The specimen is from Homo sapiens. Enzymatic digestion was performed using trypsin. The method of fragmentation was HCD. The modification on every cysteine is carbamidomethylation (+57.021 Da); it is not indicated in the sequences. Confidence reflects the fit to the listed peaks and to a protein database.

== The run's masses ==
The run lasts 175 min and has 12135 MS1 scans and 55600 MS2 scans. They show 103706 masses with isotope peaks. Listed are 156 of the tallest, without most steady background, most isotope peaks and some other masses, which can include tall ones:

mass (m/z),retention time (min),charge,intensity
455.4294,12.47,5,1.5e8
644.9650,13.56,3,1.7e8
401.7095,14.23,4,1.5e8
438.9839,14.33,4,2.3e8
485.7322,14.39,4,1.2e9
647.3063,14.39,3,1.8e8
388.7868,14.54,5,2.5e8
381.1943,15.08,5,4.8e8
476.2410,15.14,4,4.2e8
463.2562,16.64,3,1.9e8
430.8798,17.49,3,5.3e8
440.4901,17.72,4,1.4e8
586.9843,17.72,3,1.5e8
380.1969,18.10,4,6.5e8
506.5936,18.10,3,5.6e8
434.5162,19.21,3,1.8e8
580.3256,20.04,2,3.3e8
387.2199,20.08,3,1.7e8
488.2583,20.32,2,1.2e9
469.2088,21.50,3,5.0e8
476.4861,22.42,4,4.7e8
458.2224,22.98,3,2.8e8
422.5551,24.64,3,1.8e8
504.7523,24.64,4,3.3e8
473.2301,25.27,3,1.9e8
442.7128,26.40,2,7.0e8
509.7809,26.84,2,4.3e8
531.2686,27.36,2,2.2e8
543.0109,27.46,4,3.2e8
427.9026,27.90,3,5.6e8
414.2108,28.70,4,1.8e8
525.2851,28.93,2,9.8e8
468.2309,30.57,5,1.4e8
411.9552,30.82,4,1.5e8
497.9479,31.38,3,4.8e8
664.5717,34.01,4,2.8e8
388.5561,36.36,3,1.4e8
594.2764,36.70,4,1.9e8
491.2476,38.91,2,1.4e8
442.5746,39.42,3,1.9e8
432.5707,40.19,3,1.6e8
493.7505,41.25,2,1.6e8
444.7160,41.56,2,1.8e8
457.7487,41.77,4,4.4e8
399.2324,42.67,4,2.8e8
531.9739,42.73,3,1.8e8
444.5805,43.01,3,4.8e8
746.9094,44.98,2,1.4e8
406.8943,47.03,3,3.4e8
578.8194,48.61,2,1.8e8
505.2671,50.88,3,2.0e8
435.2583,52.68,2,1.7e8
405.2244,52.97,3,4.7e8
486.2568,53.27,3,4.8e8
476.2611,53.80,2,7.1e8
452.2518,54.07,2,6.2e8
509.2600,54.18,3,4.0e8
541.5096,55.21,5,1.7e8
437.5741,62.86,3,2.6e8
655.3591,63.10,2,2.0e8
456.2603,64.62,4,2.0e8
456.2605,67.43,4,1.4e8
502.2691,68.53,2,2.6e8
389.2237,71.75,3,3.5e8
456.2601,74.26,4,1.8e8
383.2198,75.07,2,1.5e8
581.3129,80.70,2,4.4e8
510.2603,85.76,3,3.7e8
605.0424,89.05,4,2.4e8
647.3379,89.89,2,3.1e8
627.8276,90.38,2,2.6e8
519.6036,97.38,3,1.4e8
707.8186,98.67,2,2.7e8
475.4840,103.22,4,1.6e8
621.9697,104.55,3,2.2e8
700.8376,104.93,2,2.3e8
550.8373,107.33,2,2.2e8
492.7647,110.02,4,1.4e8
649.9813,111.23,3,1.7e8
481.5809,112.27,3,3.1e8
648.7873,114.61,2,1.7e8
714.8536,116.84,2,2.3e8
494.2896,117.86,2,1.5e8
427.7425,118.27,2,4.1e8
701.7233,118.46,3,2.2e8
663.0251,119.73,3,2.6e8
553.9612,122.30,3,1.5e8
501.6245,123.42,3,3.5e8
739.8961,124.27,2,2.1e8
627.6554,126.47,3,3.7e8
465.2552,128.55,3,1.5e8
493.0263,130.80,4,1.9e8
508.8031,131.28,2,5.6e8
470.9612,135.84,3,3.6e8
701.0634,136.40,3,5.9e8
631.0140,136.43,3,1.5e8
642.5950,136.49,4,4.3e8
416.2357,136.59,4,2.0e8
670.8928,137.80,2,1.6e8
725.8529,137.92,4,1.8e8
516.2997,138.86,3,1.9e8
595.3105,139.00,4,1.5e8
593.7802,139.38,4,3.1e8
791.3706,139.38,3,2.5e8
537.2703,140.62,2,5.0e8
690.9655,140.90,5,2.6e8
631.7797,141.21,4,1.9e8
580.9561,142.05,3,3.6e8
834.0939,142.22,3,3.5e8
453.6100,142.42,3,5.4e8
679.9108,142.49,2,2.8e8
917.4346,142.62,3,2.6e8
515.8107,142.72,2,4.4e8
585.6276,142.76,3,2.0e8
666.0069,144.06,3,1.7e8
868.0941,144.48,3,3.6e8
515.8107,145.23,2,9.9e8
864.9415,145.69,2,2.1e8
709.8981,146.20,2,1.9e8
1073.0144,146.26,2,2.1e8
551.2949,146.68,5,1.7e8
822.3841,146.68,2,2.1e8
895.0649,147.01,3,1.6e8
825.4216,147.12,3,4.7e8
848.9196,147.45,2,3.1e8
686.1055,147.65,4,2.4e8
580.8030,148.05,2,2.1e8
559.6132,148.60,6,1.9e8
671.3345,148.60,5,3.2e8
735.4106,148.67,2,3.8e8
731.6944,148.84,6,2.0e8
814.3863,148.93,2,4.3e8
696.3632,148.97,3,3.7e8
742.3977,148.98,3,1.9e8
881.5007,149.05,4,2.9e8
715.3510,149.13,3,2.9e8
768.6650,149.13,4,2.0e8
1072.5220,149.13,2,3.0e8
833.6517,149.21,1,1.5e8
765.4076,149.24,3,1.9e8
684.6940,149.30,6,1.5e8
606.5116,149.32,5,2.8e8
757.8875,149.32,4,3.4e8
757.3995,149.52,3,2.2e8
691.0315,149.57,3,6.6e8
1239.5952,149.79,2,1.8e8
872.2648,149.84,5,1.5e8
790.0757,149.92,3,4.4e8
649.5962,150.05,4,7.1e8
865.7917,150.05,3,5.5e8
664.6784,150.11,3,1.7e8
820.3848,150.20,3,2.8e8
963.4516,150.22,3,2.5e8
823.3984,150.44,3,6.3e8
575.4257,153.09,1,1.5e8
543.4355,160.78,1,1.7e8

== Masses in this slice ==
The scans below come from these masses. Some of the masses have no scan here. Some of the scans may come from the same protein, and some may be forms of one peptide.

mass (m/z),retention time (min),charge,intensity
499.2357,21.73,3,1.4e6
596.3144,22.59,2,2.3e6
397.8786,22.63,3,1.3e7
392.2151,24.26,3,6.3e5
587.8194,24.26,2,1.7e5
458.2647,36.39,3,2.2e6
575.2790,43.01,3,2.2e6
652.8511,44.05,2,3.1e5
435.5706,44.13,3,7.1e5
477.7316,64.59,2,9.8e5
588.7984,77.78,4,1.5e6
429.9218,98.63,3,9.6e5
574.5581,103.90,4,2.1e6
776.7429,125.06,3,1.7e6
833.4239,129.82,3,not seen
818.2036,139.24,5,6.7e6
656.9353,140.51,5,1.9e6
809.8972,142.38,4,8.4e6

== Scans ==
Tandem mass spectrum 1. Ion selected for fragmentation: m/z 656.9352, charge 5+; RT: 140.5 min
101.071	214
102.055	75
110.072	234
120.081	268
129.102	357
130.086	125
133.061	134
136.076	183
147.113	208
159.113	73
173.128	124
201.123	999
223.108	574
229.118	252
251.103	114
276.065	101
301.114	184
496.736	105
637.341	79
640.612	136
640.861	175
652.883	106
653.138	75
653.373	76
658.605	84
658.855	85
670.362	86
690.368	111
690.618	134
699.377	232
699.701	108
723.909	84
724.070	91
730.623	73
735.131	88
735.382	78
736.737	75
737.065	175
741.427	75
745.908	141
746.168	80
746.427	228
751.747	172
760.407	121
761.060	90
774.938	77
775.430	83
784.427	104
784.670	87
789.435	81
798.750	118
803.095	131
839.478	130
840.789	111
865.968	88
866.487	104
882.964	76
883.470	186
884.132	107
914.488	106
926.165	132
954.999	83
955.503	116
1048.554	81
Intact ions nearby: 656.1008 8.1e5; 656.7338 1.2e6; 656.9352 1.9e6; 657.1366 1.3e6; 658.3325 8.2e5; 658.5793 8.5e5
Peak identities:
* 201.123 = a2
* 129.102 = y1-H2O
* 229.118 = b2
* 110.072 = H immonium
* 101.071 = Q immonium
* 147.113 = y1
* 883.470 = y23 3+
* 926.165 = y24 3+
* 803.095 = y21 3+
* 130.086 = y1-NH3
* 760.407 = y20 3+
* 840.789 = y22 3+
* 882.964 = y15 2+
* 653.138 = precursor-H2O 5+
* 102.055 = E immonium
Proposed peptide: DLDCQQLQSRLSASETSLHRIHVELSEK at M+1 - very likely
From: Early endosome antigen 1 (EEA1, Q15075)

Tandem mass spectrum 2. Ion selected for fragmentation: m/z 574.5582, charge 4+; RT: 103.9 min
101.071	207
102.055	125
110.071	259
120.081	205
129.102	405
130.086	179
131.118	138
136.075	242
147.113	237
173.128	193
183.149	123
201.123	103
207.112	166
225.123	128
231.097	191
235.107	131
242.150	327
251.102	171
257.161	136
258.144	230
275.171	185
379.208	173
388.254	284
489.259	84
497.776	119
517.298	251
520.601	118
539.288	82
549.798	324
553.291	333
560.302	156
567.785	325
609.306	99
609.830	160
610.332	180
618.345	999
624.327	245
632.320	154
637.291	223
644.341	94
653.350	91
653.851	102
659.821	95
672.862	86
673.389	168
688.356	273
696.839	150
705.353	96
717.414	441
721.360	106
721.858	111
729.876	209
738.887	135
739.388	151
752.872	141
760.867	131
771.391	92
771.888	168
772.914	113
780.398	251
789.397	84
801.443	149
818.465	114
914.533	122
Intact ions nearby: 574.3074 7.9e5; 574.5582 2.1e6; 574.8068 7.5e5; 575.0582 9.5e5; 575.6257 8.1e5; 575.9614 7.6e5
Peak identities:
* 618.345 = y5
* 717.414 = y6
* 129.102 = y1-H2O
* 242.150 = b2
* 567.785 = b9 2+
* 388.254 = y3
* 688.356 = b11 2+
* 110.071 = H immonium
* 517.298 = y4
* 780.398 = b13-H2O 2+
* 624.327 = b10 2+
* 147.113 = y1
* 258.144 = y2-NH3
* 637.291 = b5
* 729.876 = b12-H2O 2+
* 101.071 = Q immonium
* 173.128 = int(TV-CO)
* 231.097 = int(TE)
* 275.171 = y2
* 130.086 = y1-NH3
* 379.208 = b3
* 739.388 = b12 2+ isotope
* 257.161 = y2-H2O
* 738.887 = b12 2+
* 225.123 = b2-NH3
* 102.055 = E immonium
* 818.465 = y7
* 772.914 = y13 2+
* 201.123 = int(TV)
* 789.397 = b13 2+
Proposed peptide: IQHEELNNRIQTTVTELQK at M+1 - near certain
From: Early endosome antigen 1 (EEA1, Q15075)

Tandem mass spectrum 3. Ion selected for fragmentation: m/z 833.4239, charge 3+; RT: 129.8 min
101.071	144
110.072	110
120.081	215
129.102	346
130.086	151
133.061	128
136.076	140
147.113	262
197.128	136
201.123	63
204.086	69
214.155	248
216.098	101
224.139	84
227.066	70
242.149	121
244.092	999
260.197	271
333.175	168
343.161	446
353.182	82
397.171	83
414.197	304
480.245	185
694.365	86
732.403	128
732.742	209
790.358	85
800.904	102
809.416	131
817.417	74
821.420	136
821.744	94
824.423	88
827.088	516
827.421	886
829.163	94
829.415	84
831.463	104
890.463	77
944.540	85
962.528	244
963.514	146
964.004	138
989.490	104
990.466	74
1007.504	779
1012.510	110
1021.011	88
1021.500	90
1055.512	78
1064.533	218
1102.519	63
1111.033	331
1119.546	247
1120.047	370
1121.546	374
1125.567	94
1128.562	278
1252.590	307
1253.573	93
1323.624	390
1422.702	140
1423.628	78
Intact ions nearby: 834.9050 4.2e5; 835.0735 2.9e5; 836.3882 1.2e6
Peak identities:
* 244.092 = int(QD)
* 827.421 = precursor-NH3 3+
* 827.088 = precursor-H2O 3+
* 1120.047 = y19-NH3 2+
* 129.102 = y1-H2O
* 1111.033 = b19-NH3 2+
* 1128.562 = y19 2+
* 260.197 = y2
* 147.113 = y1
* 214.155 = a2
* 1119.546 = b19 2+
* 1064.533 = y18 2+
* 120.081 = F immonium
* 130.086 = y1-NH3
* 963.514 = y16 2+
* 101.071 = a1
* 136.076 = Y immonium
* 242.149 = b2
* 1012.510 = y17-NH3 2+
* 989.490 = b17-NH3 2+
* 831.463 = y7
* 216.098 = int(QS)
* 1021.011 = y17 2+
* 944.540 = y8
* 224.139 = b2-H2O
* 353.182 = b3-NH3
* 1423.628 = b12-NH3
* 1055.512 = y18-H2O 2+
Proposed peptide: QLQSDFYGRESELLATRQDLK at M+1 - very likely
From: Early endosome antigen 1 (EEA1, Q15075)

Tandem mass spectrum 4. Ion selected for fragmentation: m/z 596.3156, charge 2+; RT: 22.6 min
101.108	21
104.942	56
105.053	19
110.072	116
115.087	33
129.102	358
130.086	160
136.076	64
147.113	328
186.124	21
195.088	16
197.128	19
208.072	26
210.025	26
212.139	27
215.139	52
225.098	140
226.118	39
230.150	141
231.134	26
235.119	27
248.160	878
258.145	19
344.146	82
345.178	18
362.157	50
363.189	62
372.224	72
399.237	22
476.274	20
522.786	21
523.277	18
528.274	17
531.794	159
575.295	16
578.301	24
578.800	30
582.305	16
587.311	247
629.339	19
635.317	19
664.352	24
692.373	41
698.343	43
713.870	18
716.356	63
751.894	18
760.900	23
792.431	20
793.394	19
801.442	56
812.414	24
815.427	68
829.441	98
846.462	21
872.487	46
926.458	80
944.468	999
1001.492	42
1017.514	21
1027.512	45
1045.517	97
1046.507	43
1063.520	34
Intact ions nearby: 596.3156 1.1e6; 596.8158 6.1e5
Peak identities:
* 944.468 = b8
* 248.160 = y2
* 129.102 = y1-H2O
* 147.113 = y1
* 587.311 = b5
* 130.086 = y1-NH3
* 230.150 = a2
* 1045.517 = b9
* 926.458 = b8-H2O
* 815.427 = b7
* 716.356 = b6
* 1027.512 = b9-H2O
* 1046.507 = y9-NH3
* 698.343 = b6-H2O
* 1063.520 = y9
* 231.134 = y2-NH3
* 1017.514 = a9
* 101.108 = a1
* 476.274 = y4
* 258.145 = b2
Proposed peptide: KEELSEVETK - very likely
From: Early endosome antigen 1 (EEA1, Q15075)

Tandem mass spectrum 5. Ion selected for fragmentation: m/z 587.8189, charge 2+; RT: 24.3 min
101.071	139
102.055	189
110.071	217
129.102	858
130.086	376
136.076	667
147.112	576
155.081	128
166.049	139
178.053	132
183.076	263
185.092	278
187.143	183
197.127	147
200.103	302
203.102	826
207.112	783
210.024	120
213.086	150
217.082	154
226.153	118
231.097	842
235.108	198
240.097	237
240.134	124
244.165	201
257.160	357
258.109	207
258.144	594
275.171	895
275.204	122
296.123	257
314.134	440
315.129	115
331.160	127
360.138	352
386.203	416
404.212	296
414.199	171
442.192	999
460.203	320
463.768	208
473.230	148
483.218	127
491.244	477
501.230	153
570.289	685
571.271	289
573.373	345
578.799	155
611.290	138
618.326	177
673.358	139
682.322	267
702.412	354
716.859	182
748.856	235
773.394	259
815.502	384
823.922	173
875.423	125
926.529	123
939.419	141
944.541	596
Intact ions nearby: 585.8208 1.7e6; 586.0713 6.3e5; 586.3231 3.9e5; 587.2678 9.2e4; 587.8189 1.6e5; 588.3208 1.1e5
Peak identities:
* 129.102 = y1-H2O
* 231.097 = b2
* 203.102 = a2
* 944.541 = y8
* 147.112 = y1
* 815.502 = y7
* 130.086 = y1-NH3
* 702.412 = y6
* 360.138 = b3
* 573.373 = y5
* 463.768 = y8-H2O 2+
* 102.055 = E immonium
* 213.086 = b2-H2O
* 473.230 = b4
* 101.071 = Q immonium
* 926.529 = y8-H2O
* 275.204 = y2
* 315.129 = int(EGQ)
Proposed peptide: TEELEGQIKK - near certain
From: Early endosome antigen 1 (EEA1, Q15075)

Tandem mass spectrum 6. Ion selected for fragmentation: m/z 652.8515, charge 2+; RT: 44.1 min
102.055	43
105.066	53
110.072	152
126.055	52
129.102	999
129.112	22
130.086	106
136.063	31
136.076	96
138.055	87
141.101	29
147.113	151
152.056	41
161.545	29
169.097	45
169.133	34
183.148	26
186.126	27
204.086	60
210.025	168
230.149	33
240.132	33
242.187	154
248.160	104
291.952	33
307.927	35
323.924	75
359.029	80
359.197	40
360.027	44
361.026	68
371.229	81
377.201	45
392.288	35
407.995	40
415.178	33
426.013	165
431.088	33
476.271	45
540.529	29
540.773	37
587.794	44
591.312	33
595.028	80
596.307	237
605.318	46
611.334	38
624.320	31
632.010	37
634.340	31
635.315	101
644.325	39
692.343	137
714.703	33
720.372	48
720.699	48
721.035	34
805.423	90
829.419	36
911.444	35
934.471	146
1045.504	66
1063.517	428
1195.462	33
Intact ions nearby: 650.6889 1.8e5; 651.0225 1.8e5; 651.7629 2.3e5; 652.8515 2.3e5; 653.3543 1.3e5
Against scan 4, the neutral mass is about 113.07 Da heavier. Shared peaks include scan 4's y1, y2, y4 and y9. Moved by the same mass: scan 4's b6 to 829.419 (b7 here).
Peak identities:
* 129.102 = y1-H2O
* 1063.517 = y9
* 596.307 = y10 2+
* 242.187 = b2
* 147.113 = y1
* 934.471 = y8
* 692.343 = y6
* 130.086 = y1-NH3
* 248.160 = y2
* 805.423 = y7
* 371.229 = b3
* 1045.504 = y9-H2O
* 605.318 = y5
* 476.271 = y4
* 377.201 = y3
* 587.794 = y10-NH3 2+
* 102.055 = E immonium
* 359.197 = y3-H2O
* 829.419 = b7
* 230.149 = y2-H2O
Proposed peptide: LKEELSEVETK - near certain
From: Early endosome antigen 1 (EEA1, Q15075)

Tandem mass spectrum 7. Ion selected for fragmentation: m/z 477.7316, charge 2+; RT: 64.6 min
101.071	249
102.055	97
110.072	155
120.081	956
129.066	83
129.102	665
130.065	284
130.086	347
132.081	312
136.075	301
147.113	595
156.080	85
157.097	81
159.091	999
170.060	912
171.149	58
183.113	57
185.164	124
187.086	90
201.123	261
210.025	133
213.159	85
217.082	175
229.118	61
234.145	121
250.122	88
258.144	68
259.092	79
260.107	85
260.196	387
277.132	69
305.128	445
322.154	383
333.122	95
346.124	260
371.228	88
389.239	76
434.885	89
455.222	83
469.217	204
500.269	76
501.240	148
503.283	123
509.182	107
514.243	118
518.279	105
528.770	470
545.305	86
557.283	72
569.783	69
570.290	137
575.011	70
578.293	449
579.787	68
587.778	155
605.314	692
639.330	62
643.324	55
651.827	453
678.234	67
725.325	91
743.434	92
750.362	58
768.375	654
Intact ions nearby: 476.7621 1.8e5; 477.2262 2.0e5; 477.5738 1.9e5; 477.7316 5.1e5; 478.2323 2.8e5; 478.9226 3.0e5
Peak identities:
* 159.091 = W immonium
* 605.314 = y5
* 129.102 = y1-H2O
* 768.375 = y6
* 147.113 = y1
* 260.196 = y2
* 322.154 = a2
* 130.086 = y1-NH3
* 136.075 = Y immonium
* 346.124 = int(SEE)
* 469.217 = precursor-NH3 2+
* 518.279 = y4
* 102.055 = E immonium
* 371.228 = y3-H2O
* 389.239 = y3
* 500.269 = y4-H2O
* 750.362 = y6-H2O
Proposed peptide: WYSEELK - near certain
From: Early endosome antigen 1 (EEA1, Q15075)

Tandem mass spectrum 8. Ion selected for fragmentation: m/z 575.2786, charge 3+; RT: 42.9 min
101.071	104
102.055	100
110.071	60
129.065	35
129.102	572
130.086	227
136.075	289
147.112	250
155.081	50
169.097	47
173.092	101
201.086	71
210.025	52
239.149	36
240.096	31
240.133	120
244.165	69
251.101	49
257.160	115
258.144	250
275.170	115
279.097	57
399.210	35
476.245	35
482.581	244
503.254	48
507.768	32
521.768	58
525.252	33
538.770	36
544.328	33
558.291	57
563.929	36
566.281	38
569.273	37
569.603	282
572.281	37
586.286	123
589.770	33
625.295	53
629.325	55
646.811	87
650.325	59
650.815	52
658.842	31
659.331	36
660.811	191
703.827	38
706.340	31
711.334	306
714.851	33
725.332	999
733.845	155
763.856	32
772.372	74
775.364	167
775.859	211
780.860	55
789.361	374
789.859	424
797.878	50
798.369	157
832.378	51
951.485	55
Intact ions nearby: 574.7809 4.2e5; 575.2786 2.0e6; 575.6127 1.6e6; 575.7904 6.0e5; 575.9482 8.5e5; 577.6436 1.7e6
Peak identities:
* 725.332 = b12 2+
* 129.102 = y1-H2O
* 789.859 = b13 2+ isotope
* 789.361 = b13 2+
* 136.075 = Y immonium
* 569.603 = precursor-NH3 3+
* 258.144 = y2-NH3
* 147.112 = y1
* 482.581 = y12 3+
* 130.086 = y1-NH3
* 660.811 = b11 2+
* 257.160 = y2-H2O
* 275.170 = y2
* 101.071 = Q immonium
* 173.092 = int(EA-CO)
* 102.055 = E immonium
* 772.372 = y13-NH3 2+
* 201.086 = int(EA)
* 279.097 = b2
* 625.295 = b10 2+
* 251.101 = a2
* 569.273 = precursor-H2O 3+
* 525.252 = b8 2+
* 589.770 = b9 2+
* 714.851 = y12-NH3 2+
* 507.768 = y9-NH3 2+
* 658.842 = y11 2+
Proposed peptide: YDEERSLREAAEQK - near certain
From: Early endosome antigen 1 (EEA1, Q15075)

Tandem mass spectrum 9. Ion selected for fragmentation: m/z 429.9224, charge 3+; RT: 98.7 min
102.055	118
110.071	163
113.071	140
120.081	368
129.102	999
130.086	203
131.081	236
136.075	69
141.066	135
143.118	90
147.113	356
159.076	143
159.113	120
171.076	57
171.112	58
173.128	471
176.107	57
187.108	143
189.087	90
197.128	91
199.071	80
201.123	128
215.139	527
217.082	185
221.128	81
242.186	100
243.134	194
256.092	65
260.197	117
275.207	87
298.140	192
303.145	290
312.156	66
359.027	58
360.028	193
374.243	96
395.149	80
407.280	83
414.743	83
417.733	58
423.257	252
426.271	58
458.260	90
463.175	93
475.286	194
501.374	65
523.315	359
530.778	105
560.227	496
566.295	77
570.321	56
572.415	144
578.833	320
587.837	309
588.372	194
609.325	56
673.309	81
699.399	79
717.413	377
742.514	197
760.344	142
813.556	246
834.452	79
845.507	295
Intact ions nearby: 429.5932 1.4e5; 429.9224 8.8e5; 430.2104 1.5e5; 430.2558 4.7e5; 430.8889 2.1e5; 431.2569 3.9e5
Peak identities:
* 129.102 = y1-H2O
* 215.139 = a2
* 717.413 = y6
* 523.315 = y9 2+
* 147.113 = y1
* 578.833 = y10-H2O 2+
* 587.837 = y10 2+
* 845.507 = y7
* 423.257 = y7 2+
* 130.086 = y1-NH3
* 475.286 = y4
* 243.134 = b2
* 588.372 = y5
* 102.055 = E immonium
* 260.197 = y2
* 242.186 = y2-H2O
* 374.243 = y3
* 458.260 = y4-NH3
* 414.743 = y7-NH3 2+
* 699.399 = y6-H2O
* 312.156 = b3-H2O
Proposed peptide: LESIKEITNLK - near certain
From: Early endosome antigen 1 (EEA1, Q15075)

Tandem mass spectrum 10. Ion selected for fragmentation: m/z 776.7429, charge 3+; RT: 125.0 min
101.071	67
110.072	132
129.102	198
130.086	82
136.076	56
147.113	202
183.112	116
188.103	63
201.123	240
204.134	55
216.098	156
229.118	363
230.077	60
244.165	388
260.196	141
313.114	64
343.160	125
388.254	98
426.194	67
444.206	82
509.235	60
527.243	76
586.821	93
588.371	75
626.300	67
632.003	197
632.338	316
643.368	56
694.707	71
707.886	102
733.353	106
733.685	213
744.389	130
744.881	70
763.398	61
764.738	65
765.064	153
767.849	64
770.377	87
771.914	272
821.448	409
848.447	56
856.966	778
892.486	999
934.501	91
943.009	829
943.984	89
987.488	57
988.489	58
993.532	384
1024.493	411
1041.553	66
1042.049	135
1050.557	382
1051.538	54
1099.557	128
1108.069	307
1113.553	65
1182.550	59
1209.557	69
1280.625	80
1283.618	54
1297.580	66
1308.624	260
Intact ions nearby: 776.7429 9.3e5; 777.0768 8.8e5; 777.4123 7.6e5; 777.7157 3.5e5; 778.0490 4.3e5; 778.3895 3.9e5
Peak identities:
* 892.486 = y16 2+
* 943.009 = y17 2+
* 856.966 = y15 2+
* 821.448 = y14 2+
* 993.532 = y18 2+
* 1050.557 = y19 2+
* 229.118 = b2
* 1108.069 = y20 2+
* 771.914 = y13 2+
* 201.123 = a2
* 147.113 = y1
* 129.102 = y1-H2O
* 216.098 = int(NT)
* 260.196 = y2
* 1042.049 = y19-NH3 2+
* 1099.557 = y20-NH3 2+
* 343.160 = b3
* 707.886 = y12 2+
* 388.254 = y3
* 586.821 = y10 2+
* 934.501 = y17-NH3 2+
* 130.086 = y1-NH3
* 444.206 = b4
* 527.243 = b5-H2O
* 588.371 = y5
* 426.194 = b4-H2O
* 101.071 = Q immonium
* 1041.553 = y19-H2O 2+
* 188.103 = int(NT-CO)
* 763.398 = y13-NH3 2+
* 230.077 = int(DN)
* 643.368 = y11 2+
* 848.447 = y15-NH3 2+
Proposed peptide: LDNTTAAVQELGRENQSLQIK - near certain
From: Early endosome antigen 1 (EEA1, Q15075)

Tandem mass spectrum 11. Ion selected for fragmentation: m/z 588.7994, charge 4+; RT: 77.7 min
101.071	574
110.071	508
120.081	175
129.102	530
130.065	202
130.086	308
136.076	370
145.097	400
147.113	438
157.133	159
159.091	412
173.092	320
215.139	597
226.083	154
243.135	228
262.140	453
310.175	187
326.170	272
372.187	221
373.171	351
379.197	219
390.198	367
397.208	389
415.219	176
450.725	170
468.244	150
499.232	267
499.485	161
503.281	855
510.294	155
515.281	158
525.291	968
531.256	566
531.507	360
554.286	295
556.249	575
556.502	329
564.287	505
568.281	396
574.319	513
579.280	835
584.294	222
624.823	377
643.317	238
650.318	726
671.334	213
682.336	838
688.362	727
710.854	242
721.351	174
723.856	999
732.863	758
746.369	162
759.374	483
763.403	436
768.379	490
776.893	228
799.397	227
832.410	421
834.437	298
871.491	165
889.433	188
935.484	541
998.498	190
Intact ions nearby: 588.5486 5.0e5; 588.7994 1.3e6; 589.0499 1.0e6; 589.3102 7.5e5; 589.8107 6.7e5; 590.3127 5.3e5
Peak identities:
* 723.856 = b13-H2O 2+
* 503.281 = y4
* 682.336 = b12 2+
* 732.863 = b13 2+
* 688.362 = y6
* 101.071 = Q immonium
* 129.102 = y1-H2O
* 574.319 = y5
* 110.071 = H immonium
* 768.379 = b14 2+
* 759.374 = b14-H2O 2+
* 262.140 = y2
* 147.113 = y1
* 832.410 = b15 2+
* 145.097 = a2
* 568.281 = b10 2+
* 624.823 = b11 2+
* 390.198 = y3
* 373.171 = y3-NH3
* 173.092 = b2
* 130.086 = y1-NH3
* 643.317 = b6
* 799.397 = y7-NH3
* 584.294 = precursor-NH3 4+
* 372.187 = y3-H2O
* 671.334 = y6-NH3
* 998.498 = b9
* 889.433 = b16 2+
Proposed peptide: TAQRADLQNHLDTAQNALQDK at M+1 - near certain
From: Early endosome antigen 1 (EEA1, Q15075)

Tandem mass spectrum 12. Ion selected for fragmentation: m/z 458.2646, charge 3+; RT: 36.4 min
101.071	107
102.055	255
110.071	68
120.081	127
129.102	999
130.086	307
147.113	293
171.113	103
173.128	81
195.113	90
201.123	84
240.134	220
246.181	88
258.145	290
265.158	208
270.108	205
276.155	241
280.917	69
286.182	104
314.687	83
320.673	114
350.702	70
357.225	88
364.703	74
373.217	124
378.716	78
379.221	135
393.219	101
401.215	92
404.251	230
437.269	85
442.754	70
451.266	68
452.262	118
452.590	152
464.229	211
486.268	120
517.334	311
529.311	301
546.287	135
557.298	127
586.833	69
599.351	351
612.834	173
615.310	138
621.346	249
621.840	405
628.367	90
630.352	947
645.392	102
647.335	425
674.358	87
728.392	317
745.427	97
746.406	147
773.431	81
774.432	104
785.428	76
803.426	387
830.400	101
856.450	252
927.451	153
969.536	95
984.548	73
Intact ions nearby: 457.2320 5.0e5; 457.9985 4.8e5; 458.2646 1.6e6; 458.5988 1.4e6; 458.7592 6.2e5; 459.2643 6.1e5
Peak identities:
* 129.102 = y1-H2O
* 630.352 = y10 2+
* 621.840 = y10-NH3 2+
* 599.351 = b5
* 728.392 = b6
* 517.334 = y4
* 130.086 = y1-NH3
* 147.113 = y1
* 258.145 = y2-H2O
* 102.055 = E immonium
* 856.450 = b7
* 621.346 = y10-H2O 2+
* 276.155 = y2
* 404.251 = y3
* 452.590 = precursor-NH3 3+
* 486.268 = int(SRLE)
* 452.262 = precursor-H2O 3+
* 101.071 = Q immonium
* 774.432 = y6
* 645.392 = y5
* 969.536 = b8
* 628.367 = y5-NH3
* 357.225 = b3
* 201.123 = b2
* 314.687 = y5-NH3 2+
* 173.128 = a2
* 378.716 = y6-H2O 2+
* 364.703 = b6 2+
* 586.833 = y9 2+
Proposed peptide: LSRLEEQLKEK - near certain
From: Early endosome antigen 1 (EEA1, Q15075)

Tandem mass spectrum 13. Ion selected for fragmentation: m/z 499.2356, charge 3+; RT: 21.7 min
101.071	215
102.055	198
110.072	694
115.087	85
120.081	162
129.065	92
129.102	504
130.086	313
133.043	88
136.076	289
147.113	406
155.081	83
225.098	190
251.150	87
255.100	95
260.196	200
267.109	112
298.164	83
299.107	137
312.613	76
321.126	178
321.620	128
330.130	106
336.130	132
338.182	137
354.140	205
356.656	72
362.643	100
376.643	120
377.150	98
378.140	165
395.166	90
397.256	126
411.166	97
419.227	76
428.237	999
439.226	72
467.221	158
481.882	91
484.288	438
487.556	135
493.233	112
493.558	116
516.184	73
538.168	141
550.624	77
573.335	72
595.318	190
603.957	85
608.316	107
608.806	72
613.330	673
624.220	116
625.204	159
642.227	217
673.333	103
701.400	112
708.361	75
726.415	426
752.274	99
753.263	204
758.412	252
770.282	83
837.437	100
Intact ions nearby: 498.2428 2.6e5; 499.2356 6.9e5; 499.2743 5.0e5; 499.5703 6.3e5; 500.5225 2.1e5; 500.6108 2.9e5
Peak identities:
* 110.072 = H immonium
* 613.330 = y5
* 129.102 = y1-H2O
* 484.288 = y4
* 726.415 = y6
* 147.113 = y1
* 130.086 = y1-NH3
* 642.227 = b5
* 101.071 = a1
* 354.140 = int(ESH)
* 753.263 = b6-NH3
* 260.196 = y2
* 102.055 = E immonium
* 225.098 = int(SH)
* 595.318 = y5-H2O
* 378.140 = b3-NH3
* 625.204 = b5-NH3
* 467.221 = int(LESH)
* 538.168 = b4-NH3
* 338.182 = int(SHL)
* 336.130 = int(ESH-H2O)
* 321.620 = b5 2+
* 397.256 = y3
* 376.643 = b6-H2O 2+
* 493.558 = precursor-NH3 3+
* 624.220 = b5-H2O
* 267.109 = int(EH)
* 493.233 = precursor-H2O 3+
* 837.437 = y7-NH3
* 752.274 = b6-H2O
* 377.150 = b3-H2O
* 395.166 = b3
* 133.043 = C(cam) immonium
* 251.150 = int(HL)
* 298.164 = y5-H2O 2+
* 770.282 = b6
* 419.227 = y7-NH3 2+
* 312.613 = b5-H2O 2+
Proposed peptide: QEHCSQLESHLK - near certain
From: Early endosome antigen 1 (EEA1, Q15075)

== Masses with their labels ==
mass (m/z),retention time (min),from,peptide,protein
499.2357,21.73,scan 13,QEHCSQLESHLK,EEA1
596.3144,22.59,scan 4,KEELSEVETK,EEA1
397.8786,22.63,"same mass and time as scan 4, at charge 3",KEELSEVETK,EEA1
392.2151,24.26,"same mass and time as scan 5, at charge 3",TEELEGQIKK,EEA1
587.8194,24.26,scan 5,TEELEGQIKK,EEA1
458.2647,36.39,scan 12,LSRLEEQLKEK,EEA1
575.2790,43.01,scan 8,YDEERSLREAAEQK,EEA1
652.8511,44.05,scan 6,LKEELSEVETK,EEA1
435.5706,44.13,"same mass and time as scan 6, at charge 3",LKEELSEVETK,EEA1
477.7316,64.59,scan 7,WYSEELK,EEA1
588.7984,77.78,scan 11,TAQRADLQNHLDTAQNALQDK at M+1,EEA1
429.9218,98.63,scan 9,LESIKEITNLK,EEA1
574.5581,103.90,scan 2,IQHEELNNRIQTTVTELQK at M+1,EEA1
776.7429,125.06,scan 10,LDNTTAAVQELGRENQSLQIK,EEA1
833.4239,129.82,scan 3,QLQSDFYGRESELLATRQDLK at M+1,EEA1
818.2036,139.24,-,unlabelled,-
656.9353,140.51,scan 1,DLDCQQLQSRLSASETSLHRIHVELSEK at M+1,EEA1
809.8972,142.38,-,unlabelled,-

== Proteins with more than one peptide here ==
- Scans 1, 2, 3, 4, 5, 6, 7, 8, 9, 10, 11, 12 and 13: 13 peptides of Early endosome antigen 1 (EEA1, Q15075). These scans cover residues 104-110, 179-192, 343-370, 377-387, 462-472, 659-679, 701-712, 725-734, 825-843, 1030-1050, 1152-1162 and 1320-1340 of its 1411 residues.